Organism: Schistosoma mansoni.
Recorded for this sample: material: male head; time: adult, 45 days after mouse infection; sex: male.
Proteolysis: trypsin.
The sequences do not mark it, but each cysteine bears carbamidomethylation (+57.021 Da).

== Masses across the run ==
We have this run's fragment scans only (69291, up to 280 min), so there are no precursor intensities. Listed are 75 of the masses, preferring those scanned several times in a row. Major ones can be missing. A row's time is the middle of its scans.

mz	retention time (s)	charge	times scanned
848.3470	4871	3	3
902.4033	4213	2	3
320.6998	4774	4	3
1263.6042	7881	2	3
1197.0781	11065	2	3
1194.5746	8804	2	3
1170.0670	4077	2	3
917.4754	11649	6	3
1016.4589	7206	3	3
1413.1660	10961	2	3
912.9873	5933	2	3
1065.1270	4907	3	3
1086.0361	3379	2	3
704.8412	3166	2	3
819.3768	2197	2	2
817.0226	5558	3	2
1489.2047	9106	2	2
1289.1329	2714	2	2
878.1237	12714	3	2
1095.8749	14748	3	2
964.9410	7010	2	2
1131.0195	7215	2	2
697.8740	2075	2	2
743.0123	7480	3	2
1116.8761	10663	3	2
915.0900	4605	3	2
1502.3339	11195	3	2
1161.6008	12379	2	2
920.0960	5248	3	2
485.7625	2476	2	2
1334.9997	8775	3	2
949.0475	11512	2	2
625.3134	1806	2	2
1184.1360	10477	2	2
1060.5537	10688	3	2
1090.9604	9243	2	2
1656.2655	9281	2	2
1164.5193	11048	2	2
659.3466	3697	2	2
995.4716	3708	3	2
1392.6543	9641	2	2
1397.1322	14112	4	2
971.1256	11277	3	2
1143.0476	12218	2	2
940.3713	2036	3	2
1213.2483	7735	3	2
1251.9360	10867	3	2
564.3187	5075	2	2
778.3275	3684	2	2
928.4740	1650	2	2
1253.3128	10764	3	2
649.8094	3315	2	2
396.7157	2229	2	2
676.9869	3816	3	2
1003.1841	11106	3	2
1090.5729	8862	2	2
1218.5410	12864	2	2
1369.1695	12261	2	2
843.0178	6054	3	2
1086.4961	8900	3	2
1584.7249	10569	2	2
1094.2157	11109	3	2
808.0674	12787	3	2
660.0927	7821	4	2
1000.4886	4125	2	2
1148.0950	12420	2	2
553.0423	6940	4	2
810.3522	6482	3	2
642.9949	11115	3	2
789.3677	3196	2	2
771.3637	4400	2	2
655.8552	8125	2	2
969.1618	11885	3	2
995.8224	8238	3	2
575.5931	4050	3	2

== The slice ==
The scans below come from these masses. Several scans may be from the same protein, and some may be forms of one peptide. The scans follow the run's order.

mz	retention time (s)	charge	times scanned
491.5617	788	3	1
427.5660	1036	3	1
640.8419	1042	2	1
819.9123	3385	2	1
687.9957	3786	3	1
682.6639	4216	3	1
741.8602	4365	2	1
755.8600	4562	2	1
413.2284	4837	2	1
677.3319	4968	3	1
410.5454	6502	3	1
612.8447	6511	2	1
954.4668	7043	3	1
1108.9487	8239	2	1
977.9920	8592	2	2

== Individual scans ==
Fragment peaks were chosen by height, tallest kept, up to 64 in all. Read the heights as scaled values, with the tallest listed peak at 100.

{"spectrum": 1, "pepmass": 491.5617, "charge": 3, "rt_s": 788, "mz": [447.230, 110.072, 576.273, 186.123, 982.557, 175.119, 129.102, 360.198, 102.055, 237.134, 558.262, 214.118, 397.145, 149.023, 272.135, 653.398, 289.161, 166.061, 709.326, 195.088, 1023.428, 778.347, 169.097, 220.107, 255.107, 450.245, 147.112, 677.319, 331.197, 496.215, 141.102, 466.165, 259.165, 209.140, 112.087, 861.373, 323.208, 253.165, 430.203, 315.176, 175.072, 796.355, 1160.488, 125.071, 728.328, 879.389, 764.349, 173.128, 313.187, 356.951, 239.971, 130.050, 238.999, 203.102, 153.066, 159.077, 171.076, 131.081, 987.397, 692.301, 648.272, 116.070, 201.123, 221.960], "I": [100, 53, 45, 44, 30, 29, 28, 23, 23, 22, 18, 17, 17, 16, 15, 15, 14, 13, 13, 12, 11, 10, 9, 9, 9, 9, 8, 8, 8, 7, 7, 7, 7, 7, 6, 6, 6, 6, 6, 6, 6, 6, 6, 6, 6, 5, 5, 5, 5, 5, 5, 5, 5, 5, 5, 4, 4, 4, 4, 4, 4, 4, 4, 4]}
Fragment matches: y1 +R 175.119, y2 +N 289.161, y3 +A 360.198, y4 +S 447.230, y5 +E 576.273, y6 +T 677.319, y7 +S 764.349, y10 +GSD 1023.428, y11 +H 1160.488, b2 +NV 214.118, b3 +V 313.187, b4 +H 450.245, b7 +GSD 709.326, b8 +S 796.355, y2-NH3 272.135, y4-NH3 430.203, y5-H2O 558.262, y8-H2O 861.373, b7-NH3 692.301, b8-H2O 778.347, a2 186.123, int SA-CO 131.081, int SA 159.077, int HG 195.088, int VH-CO 209.140, int VH 237.134, int HGSD 397.145, Imm-E 102.055, Imm-H 110.072, Imm-R-NH3 112.087
Possible peptides:
  NVVHGSDSTESANR	99%
Protein: Nucleoside diphosphate kinase (Smp_092750, A0A3Q0KJ78)

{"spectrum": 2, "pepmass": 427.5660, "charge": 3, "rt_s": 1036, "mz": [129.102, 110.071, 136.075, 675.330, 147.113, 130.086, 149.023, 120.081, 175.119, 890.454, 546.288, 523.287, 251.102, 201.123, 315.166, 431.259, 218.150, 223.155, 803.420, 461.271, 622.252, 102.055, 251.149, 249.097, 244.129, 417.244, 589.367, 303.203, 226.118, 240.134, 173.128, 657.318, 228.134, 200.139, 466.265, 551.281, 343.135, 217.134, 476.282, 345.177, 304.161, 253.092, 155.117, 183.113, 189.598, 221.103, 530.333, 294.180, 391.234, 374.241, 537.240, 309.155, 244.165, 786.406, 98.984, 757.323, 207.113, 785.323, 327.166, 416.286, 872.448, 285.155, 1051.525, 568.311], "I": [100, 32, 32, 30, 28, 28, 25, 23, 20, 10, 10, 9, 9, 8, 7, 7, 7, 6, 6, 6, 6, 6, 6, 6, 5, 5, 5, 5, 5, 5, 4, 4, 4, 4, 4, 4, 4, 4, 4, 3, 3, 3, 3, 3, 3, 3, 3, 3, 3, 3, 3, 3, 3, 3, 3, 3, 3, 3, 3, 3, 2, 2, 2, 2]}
Fragment matches: y1 +K 147.113, y3 +GV 303.203, y4 +L 416.286, y5 +N 530.333, b3 +TKD 345.177, y1-H2O 129.102, y1-NH3 130.086, b3-H2O 327.166, Imm-Y 136.075
Possible peptides:
  TKDYDKNLGVK	99%
Protein: Secretory peptide (G4VEZ6)

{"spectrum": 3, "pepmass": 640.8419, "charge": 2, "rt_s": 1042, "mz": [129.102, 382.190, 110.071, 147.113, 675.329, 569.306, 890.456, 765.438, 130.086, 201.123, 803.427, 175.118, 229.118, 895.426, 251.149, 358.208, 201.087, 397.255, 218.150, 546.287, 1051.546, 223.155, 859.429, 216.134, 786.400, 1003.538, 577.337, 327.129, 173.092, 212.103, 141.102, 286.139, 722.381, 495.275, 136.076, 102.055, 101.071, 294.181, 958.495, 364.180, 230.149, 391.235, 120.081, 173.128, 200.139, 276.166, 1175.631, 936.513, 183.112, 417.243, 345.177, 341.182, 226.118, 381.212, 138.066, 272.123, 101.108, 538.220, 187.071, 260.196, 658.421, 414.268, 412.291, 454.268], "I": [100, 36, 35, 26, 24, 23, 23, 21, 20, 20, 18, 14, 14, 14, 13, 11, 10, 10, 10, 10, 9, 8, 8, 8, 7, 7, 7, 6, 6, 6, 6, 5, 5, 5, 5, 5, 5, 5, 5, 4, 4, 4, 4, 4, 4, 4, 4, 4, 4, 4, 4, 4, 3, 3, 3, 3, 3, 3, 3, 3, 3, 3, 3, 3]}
Fragment matches: y1 +K 147.113, y6 658.421, y8 +YD 936.513, y9 +D 1051.546, b2 +TK 230.149, b3 +D 345.177, y1-H2O 129.102, y1-NH3 130.086, Imm-K 101.108, Imm-Y 136.076
Possible peptides:
  TKDYDKNLGVK	90%
Protein: Secretory peptide (G4VEZ6)

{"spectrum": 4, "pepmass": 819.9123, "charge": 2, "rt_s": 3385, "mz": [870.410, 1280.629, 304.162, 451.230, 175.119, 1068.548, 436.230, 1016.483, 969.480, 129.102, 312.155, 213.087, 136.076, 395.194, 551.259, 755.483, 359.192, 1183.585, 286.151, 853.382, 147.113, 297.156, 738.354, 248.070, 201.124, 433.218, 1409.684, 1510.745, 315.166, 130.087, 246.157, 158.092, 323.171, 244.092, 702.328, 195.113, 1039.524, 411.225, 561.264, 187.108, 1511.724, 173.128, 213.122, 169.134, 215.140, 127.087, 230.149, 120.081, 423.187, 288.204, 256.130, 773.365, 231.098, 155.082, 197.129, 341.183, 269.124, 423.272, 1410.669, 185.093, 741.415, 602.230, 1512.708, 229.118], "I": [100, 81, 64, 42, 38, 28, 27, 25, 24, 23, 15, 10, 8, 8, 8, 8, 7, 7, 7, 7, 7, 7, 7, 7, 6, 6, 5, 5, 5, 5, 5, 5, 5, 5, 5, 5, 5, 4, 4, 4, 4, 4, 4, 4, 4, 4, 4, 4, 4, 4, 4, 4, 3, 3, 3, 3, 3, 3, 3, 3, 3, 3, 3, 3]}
Fragment matches: y1 +R 175.119, y6 702.328, y7 +A 773.365, y8 +P 870.410, y9 +V 969.480, y10 +V 1068.548, y11 +D 1183.585, y12 +P 1280.629, y13 +E 1409.684, y14 +T 1510.745, b2 +KT 230.149, b3 +E 359.192, y1-NH3 158.092, y8-NH3 853.382, b2-NH3 213.122, b3-H2O 341.183, int VP-CO 169.134, int PD-CO 185.093, int VP 197.129, int PD 213.087, int TE 231.098, int PDV 312.155, int PDVV 411.225, Imm-Y 136.076
Possible peptides:
  KTEPDVVPAGSYYGR	99%
Protein: Secretory peptide (G4VEZ6)

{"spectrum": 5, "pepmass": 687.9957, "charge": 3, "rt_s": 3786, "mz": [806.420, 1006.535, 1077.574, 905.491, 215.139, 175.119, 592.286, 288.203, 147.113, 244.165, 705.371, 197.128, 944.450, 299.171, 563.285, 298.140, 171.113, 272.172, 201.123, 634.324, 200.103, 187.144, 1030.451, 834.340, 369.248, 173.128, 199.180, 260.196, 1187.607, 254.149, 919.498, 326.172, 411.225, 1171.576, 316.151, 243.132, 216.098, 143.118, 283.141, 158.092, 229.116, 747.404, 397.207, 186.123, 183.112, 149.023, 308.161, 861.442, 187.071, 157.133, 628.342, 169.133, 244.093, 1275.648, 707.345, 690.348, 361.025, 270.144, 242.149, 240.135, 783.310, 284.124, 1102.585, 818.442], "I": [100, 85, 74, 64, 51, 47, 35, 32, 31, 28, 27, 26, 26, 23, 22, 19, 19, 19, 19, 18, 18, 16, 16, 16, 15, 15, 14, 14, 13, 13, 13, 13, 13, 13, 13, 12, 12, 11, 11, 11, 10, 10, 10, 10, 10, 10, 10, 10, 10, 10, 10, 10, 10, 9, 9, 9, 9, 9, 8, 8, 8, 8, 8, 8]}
Fragment matches: y1 +K 147.113, y2 +L 260.196, y7 861.442, y9 +LQ 1102.585, b7-CH4SO 783.310
Possible peptides:
  M(ox)M(ox)HASEQLLQTHYEALK	90%
Protein: Nucleoside diphosphate kinase (Smp_092750, A0A3Q0KJ78)
Probably mixed in: VAQATVTIMNTAR (2+, m/z 688.37): b2 171.113, y1 175.119, b3 299.171, y5 592.286, y6 705.371, y7 806.420, y8 905.491, y9 1006.535, y10 1077.574

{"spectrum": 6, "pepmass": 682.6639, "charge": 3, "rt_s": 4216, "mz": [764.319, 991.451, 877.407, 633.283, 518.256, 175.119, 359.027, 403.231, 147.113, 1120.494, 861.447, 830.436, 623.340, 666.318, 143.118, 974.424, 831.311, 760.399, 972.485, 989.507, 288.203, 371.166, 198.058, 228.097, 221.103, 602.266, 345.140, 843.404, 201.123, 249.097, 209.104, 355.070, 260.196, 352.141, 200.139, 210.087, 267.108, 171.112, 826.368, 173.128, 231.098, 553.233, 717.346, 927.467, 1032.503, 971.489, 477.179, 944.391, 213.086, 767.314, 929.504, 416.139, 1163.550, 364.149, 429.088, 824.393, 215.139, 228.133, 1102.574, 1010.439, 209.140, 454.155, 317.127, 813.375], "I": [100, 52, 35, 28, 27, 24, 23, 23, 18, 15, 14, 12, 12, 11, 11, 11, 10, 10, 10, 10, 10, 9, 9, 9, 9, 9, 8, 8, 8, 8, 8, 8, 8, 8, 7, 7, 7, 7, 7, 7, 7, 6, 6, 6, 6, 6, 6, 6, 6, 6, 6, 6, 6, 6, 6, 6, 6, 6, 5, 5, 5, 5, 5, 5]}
Compared with scan 5, this peptide measures about 16.00 Da lighter. Shared peaks include scan 5's y1, y2 and y7.
Fragment matches: y1 +K 147.113, y2 +L 260.196, y5 +YEA 623.340, y6 +H 760.399, y7 +T 861.447, y8 +Q 989.507, b3 +MM(ox)H 416.139, b7 831.311, b8 +L 944.391, y8-H2O 971.489, y8-NH3 972.485, b3-CH4SO 352.141, b7-CH4SO 767.314
Possible peptides:
  MM(ox)HASEQLLQTHYEALK	60%
  M(ox)MHASEQLLQTHYEALK	35%
Too few site-determining ions to place the modification firmly.
Protein: Nucleoside diphosphate kinase (Smp_092750, A0A3Q0KJ78)

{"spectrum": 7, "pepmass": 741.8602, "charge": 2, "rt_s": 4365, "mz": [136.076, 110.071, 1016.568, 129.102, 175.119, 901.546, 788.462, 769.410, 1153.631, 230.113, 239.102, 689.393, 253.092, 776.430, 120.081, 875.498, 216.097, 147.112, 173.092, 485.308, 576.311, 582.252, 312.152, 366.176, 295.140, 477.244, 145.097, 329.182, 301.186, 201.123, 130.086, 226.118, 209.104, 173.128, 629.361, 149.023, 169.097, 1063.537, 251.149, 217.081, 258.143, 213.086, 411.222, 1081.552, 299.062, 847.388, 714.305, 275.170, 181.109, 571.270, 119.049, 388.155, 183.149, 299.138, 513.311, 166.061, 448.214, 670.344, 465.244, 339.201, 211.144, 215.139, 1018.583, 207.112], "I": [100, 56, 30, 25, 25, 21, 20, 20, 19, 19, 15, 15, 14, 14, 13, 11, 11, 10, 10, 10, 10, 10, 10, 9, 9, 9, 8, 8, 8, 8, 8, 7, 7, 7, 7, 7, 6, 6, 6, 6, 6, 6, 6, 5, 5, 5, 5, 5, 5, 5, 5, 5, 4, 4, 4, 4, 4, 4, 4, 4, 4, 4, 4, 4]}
Fragment matches: y2 +YG 239.102, y7 714.305, b5 571.270, b6 +V 670.344, b7 +V 769.410, b11 1081.552, b11-H2O 1063.537, int AGS 216.097, int PAG 226.118, int PDV 312.152, int PDVV 411.222, Imm-Y 136.076
Possible peptides:
  KTEPDVVPAGSYYG	80%
Protein: Secretory peptide (G4VEZ6), if the peptide is right

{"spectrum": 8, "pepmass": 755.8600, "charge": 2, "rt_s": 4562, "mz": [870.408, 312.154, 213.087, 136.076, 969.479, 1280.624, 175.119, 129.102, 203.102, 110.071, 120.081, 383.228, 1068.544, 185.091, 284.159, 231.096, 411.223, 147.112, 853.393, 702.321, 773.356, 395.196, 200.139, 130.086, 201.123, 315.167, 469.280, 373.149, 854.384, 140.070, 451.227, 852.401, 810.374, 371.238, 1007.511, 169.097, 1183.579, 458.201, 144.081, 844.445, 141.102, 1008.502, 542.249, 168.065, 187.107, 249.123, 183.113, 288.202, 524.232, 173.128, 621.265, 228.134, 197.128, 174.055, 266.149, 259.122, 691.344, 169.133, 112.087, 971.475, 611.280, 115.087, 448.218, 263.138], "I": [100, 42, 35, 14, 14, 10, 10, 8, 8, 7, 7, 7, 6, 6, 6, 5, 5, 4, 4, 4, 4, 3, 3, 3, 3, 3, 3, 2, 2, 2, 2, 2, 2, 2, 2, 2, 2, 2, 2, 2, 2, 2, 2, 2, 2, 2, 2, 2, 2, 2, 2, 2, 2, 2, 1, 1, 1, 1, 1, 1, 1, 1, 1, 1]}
Against scan 4, the neutral mass is about 128.10 Da lighter. Shared peaks include scan 4's y1, y6, y7, y8, y9, y10, y11 and y12.
Fragment matches: y1 +R 175.119, y6 702.321, y7 +A 773.356, y8 +P 870.408, y9 +V 969.479, y10 +V 1068.544, y11 +D 1183.579, y12 +P 1280.624, b2 +TE 231.096, b5 +PDV 542.249, y8-H2O 852.401, b2-H2O 213.087, b5-H2O 524.232, a2 203.102, int PA-CO 141.102, int PA 169.097, int VP-CO 169.133, int VP 197.128, int PDV 312.154, int PDVV 411.223, Imm-R-NH3 112.087, Imm-Y 136.076
Possible peptides:
  TEPDVVPAGSYYGR	99%
Protein: Secretory peptide (G4VEZ6)

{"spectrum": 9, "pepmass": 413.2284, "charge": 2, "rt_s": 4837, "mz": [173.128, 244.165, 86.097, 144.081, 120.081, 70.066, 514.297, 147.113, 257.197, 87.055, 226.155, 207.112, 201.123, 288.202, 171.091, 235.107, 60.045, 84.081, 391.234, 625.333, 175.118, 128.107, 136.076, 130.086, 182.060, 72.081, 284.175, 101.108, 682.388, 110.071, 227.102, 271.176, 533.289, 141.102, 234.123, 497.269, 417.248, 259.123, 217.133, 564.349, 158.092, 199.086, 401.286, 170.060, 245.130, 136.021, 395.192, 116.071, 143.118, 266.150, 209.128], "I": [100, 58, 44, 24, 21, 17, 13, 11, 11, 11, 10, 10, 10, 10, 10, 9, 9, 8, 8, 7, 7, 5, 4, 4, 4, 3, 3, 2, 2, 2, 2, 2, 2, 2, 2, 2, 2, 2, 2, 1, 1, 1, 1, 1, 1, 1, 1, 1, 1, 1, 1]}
Fragment matches: y1 +K 147.113, y2 +P 244.165, y3 +F 391.234, y5 +SF 625.333, b2 +SL 201.123, y1-NH3 130.086, y2-H2O 226.155, a1 60.045, a2 173.128, int SF-CO 207.112, int FP-CO 217.133, int SF 235.107, int FP 245.130, Imm-P 70.066, Imm-K-NH3 84.081, Imm-L/I 86.097, Imm-K 101.108, Imm-F 120.081
Possible peptides:
  SLSFFPK	45%
  SISFFPK	45%
I/L variants: identical fragment masses.
Protein: Nucleoside diphosphate kinase (Smp_092750, A0A3Q0KJ78)

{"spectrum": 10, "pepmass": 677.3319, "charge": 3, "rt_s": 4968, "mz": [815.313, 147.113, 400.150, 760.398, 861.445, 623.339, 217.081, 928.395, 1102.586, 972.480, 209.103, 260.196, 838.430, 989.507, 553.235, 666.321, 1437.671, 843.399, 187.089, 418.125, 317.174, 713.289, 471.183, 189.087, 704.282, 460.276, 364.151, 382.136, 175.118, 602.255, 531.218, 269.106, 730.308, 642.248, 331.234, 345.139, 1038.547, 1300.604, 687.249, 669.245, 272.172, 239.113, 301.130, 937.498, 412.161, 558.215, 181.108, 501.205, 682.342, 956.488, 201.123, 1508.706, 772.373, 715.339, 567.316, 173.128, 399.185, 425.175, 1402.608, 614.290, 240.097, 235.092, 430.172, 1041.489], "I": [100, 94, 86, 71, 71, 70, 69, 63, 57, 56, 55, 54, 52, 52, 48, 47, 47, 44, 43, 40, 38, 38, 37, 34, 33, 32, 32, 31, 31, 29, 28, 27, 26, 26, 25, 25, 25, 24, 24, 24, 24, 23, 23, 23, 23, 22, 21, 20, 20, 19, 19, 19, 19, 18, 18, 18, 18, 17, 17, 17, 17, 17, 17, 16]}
Compared with scan 5, this peptide measures about 31.99 Da lighter. Shared peaks include scan 5's y1, y2, y7 and y9.
Fragment matches: y1 +K 147.113, y2 +L 260.196, y3 +A 331.234, y4 +E 460.276, y5 +Y 623.339, y6 +H 760.398, y7 +T 861.445, y8 +Q 989.507, y9 +L 1102.586, b3 +MMH 400.150, b4 +A 471.183, b5 +S 558.215, b7 +EQ 815.313, b8 +L 928.395, b9 +L 1041.489, y8-NH3 972.480, b3-H2O 382.136, b6-H2O 669.245, a2 235.092, int HA-CO 181.108, int SE-CO 189.087, int HA 209.103, int SE 217.081, int TH 239.113, int MH 269.106, int HY 301.130, int SEQ 345.139, int YEA 364.151, int HYE-H2O 412.161, int HASE 425.175, int HYE 430.172, int HYEA 501.205, int THYE 531.218
Possible peptides:
  MMHASEQLLQTHYEALK	99%
Protein: Nucleoside diphosphate kinase (Smp_092750, A0A3Q0KJ78)

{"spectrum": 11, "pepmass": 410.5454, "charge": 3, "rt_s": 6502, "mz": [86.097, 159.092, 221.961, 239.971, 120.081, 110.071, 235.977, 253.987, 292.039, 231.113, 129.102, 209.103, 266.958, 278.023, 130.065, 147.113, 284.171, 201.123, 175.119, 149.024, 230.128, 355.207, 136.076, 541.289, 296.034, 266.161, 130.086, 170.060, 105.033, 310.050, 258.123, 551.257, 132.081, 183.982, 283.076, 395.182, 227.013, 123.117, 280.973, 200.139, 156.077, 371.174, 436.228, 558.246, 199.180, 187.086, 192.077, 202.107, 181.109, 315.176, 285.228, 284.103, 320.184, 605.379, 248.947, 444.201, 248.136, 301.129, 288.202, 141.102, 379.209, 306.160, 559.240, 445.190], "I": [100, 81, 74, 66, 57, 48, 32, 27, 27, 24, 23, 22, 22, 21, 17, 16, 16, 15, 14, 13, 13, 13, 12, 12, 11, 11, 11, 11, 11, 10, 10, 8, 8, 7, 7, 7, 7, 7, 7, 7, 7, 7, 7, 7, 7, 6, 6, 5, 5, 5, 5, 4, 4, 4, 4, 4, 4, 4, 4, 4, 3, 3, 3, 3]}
Fragment matches: y1 +K 147.113, y2 +H 284.171, y3 +A 355.207, y4 +W 541.289, y1-H2O 129.102, y1-NH3 130.086, y2-H2O 266.161, b2-H2O 258.123, b3-H2O 444.201, b3-NH3 445.190, b4-H2O 558.246, b4-NH3 559.240, a2 248.136, int WAH 395.182, Imm-L/I 86.097, Imm-H 110.071, Imm-F 120.081, Imm-W 159.092
Possible peptides:
  QFWNLWAHK	99%
Protein: Secretory peptide (G4VEZ6)

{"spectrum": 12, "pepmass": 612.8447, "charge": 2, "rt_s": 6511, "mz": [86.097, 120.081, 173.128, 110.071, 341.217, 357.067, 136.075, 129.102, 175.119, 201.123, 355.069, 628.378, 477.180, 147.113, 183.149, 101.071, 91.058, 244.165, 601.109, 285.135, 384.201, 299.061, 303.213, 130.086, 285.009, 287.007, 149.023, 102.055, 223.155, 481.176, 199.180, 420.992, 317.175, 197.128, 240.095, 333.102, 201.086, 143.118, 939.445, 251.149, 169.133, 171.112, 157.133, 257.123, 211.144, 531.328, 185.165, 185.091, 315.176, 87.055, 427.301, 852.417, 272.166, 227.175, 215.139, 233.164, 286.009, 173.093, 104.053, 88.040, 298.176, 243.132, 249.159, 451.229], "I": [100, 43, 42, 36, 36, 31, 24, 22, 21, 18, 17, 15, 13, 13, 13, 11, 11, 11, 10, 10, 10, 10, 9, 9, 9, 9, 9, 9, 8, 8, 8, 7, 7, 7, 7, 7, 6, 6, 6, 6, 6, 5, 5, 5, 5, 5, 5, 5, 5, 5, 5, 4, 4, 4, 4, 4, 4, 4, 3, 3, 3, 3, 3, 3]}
Fragment matches: y1 +K 147.113, y2 +P 244.165, y3 +P 341.217, b2 +SI 201.123, y1-H2O 129.102, y1-NH3 130.086, a2 173.128, Imm-L/I 86.097, Imm-E 102.055
Possible peptides:
  SIAELLEGAPPK	90%
Protein: Putative heterogeneous nuclear ribonucleoprotein k (G4VAG9)

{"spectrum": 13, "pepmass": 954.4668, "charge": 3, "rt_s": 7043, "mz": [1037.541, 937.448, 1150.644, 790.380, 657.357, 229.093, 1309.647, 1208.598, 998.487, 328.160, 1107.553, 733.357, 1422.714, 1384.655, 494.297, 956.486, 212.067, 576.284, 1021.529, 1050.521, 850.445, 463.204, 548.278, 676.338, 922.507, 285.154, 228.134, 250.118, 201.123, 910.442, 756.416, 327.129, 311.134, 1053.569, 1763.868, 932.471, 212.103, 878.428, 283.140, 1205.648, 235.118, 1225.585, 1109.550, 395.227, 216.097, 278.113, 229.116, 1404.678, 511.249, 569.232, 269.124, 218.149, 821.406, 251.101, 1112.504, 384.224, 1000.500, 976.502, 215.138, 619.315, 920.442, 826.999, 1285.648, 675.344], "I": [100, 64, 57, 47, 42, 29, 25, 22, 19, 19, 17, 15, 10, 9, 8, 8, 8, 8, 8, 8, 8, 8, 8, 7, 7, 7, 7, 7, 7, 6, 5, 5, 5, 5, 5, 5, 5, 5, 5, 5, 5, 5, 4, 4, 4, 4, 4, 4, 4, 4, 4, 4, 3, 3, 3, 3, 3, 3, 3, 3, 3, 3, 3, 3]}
Fragment matches: y6 548.278, y7 +A 619.315, y8 +G 676.338, y9 +G 733.357, y10 +G 790.380, y11 +F 937.448, y12 +I 1050.521, y13 +G 1107.553, y14 +T 1208.598, y15 +T 1309.647, b2 +NN 229.093, b3 +V 328.160, b2-NH3 212.067, b3-NH3 311.134, int GAS 216.097, int NVA 285.154, int PHNN 463.204, int PHNNI 576.284
Possible peptides:
  NNVANTSYPHNNILTTGIFGGGASGATGR	90%
Protein: Putative heterogeneous nuclear ribonucleoprotein k (G4VAG9)

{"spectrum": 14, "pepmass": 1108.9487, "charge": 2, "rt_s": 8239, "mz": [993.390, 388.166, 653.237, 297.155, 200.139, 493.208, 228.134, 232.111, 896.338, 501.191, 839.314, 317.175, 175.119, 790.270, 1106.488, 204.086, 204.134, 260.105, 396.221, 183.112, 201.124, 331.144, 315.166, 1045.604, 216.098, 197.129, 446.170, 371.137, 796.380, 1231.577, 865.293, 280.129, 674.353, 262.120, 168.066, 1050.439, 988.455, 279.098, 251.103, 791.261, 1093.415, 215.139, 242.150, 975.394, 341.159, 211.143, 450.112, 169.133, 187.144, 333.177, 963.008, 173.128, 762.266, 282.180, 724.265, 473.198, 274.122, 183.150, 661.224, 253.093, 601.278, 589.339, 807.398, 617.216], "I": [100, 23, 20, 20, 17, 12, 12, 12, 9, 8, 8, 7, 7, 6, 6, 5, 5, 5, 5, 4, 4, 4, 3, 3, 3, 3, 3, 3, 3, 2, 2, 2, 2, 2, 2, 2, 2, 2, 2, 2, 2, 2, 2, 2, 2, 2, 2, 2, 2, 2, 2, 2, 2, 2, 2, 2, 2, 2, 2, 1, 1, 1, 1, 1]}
Fragment matches: y2 +GK 204.134, y3 +E 333.177, y4 +C 493.208, y5 +C 653.237, y6 +W 839.314, y7 +G 896.338, y8 +P 993.390, b2 +NL 228.134, b3 +C 388.166, y3-H2O 315.166, b3-NH3 371.137, b9-H2O 1093.415, a2 200.139, int LP-CO 183.150, int LP 211.143, int CV-CO 232.111, int DY-CO 251.103, int CV 260.105, int LC 274.122, int DY 279.098, int CVA 331.144, int PGW 341.159, int CVAD 446.170, int CCE 450.112, int PGWC 501.191, int PGWCC 661.224
Possible peptides:
  NLCVADYDCLPGWCCEGK	99%
Protein: Secretory peptide (G4VEZ6)

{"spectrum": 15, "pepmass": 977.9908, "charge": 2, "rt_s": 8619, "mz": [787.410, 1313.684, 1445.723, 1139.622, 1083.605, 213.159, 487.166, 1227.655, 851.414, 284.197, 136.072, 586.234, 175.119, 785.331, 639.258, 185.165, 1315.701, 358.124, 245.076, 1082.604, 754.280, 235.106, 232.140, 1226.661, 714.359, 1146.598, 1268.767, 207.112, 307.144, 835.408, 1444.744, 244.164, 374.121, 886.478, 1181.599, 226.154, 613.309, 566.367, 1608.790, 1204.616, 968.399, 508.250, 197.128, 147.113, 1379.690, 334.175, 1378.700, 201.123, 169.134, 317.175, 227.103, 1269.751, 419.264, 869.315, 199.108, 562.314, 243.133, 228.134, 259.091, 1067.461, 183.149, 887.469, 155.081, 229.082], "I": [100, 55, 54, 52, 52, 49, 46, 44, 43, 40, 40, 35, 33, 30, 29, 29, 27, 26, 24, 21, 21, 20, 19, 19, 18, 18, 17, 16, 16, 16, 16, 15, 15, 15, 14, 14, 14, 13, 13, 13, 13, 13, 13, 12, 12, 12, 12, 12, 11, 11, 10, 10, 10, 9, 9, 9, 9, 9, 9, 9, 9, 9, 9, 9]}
Fragment matches: y1 +R 175.119, y2 +G 232.140, y4 +FE 508.250, y7 +PM(ox)V 851.414, y10 +PVV 1146.598, b2 +LV 213.159, b3 +A 284.197, y7-CH4SO 787.410, y8-CH4SO 886.478, y10-CH4SO 1082.604, y11-CH4SO 1139.622, y13-CH4SO 1313.684, a2 185.165
Possible peptides:
  LVAYMSSGPVVPM(ox)VFEGR	90%
Protein: Nucleoside diphosphate kinase (Smp_092750, A0A3Q0KJ78)

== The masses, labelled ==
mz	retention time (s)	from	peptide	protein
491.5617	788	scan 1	NVVHGSDSTESANR	Smp_092750
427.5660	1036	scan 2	TKDYDKNLGVK	Secretory peptide (G4VEZ6)
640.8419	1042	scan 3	TKDYDKNLGVK	Secretory peptide (G4VEZ6)
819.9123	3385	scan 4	KTEPDVVPAGSYYGR	Secretory peptide (G4VEZ6)
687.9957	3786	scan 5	M(ox)M(ox)HASEQLLQTHYEALK	Smp_092750
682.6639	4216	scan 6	MM(ox)HASEQLLQTHYEALK (site uncertain)	Smp_092750
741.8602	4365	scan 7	KTEPDVVPAGSYYG (uncertain)	Secretory peptide (G4VEZ6), if the peptide is right
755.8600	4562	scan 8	TEPDVVPAGSYYGR	Secretory peptide (G4VEZ6)
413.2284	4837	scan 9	SLSFFPK (I or L uncertain)	Smp_092750
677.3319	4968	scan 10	MMHASEQLLQTHYEALK	Smp_092750
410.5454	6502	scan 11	QFWNLWAHK	Secretory peptide (G4VEZ6)
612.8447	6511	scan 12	SIAELLEGAPPK	Putative heterogeneous nuclear ribonucleoprotein k (G4VAG9)
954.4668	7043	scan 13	NNVANTSYPHNNILTTGIFGGGASGATGR	Putative heterogeneous nuclear ribonucleoprotein k (G4VAG9)
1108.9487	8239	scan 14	NLCVADYDCLPGWCCEGK	Secretory peptide (G4VEZ6)
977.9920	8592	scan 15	LVAYMSSGPVVPM(ox)VFEGR	Smp_092750

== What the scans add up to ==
- Scans 1, 5, 6, 9, 10 and 15: 4 peptides of Nucleoside diphosphate kinase (Smp_092750, A0A3Q0KJ78). These scans cover residues 31-72 and 106-119 of its 143 residues.
- Scans 2, 3, 4, 8, 11 and 14: 5 peptides of Secretory peptide (G4VEZ6). These scans cover residues 25-35, 81-98 and 111-134 of its 142 residues. Scan 7 may belong here too.
- Scans 12 and 13: 2 peptides of Putative heterogeneous nuclear ribonucleoprotein k (G4VAG9). These scans cover residues 146-157 and 195-223 of its 371 residues.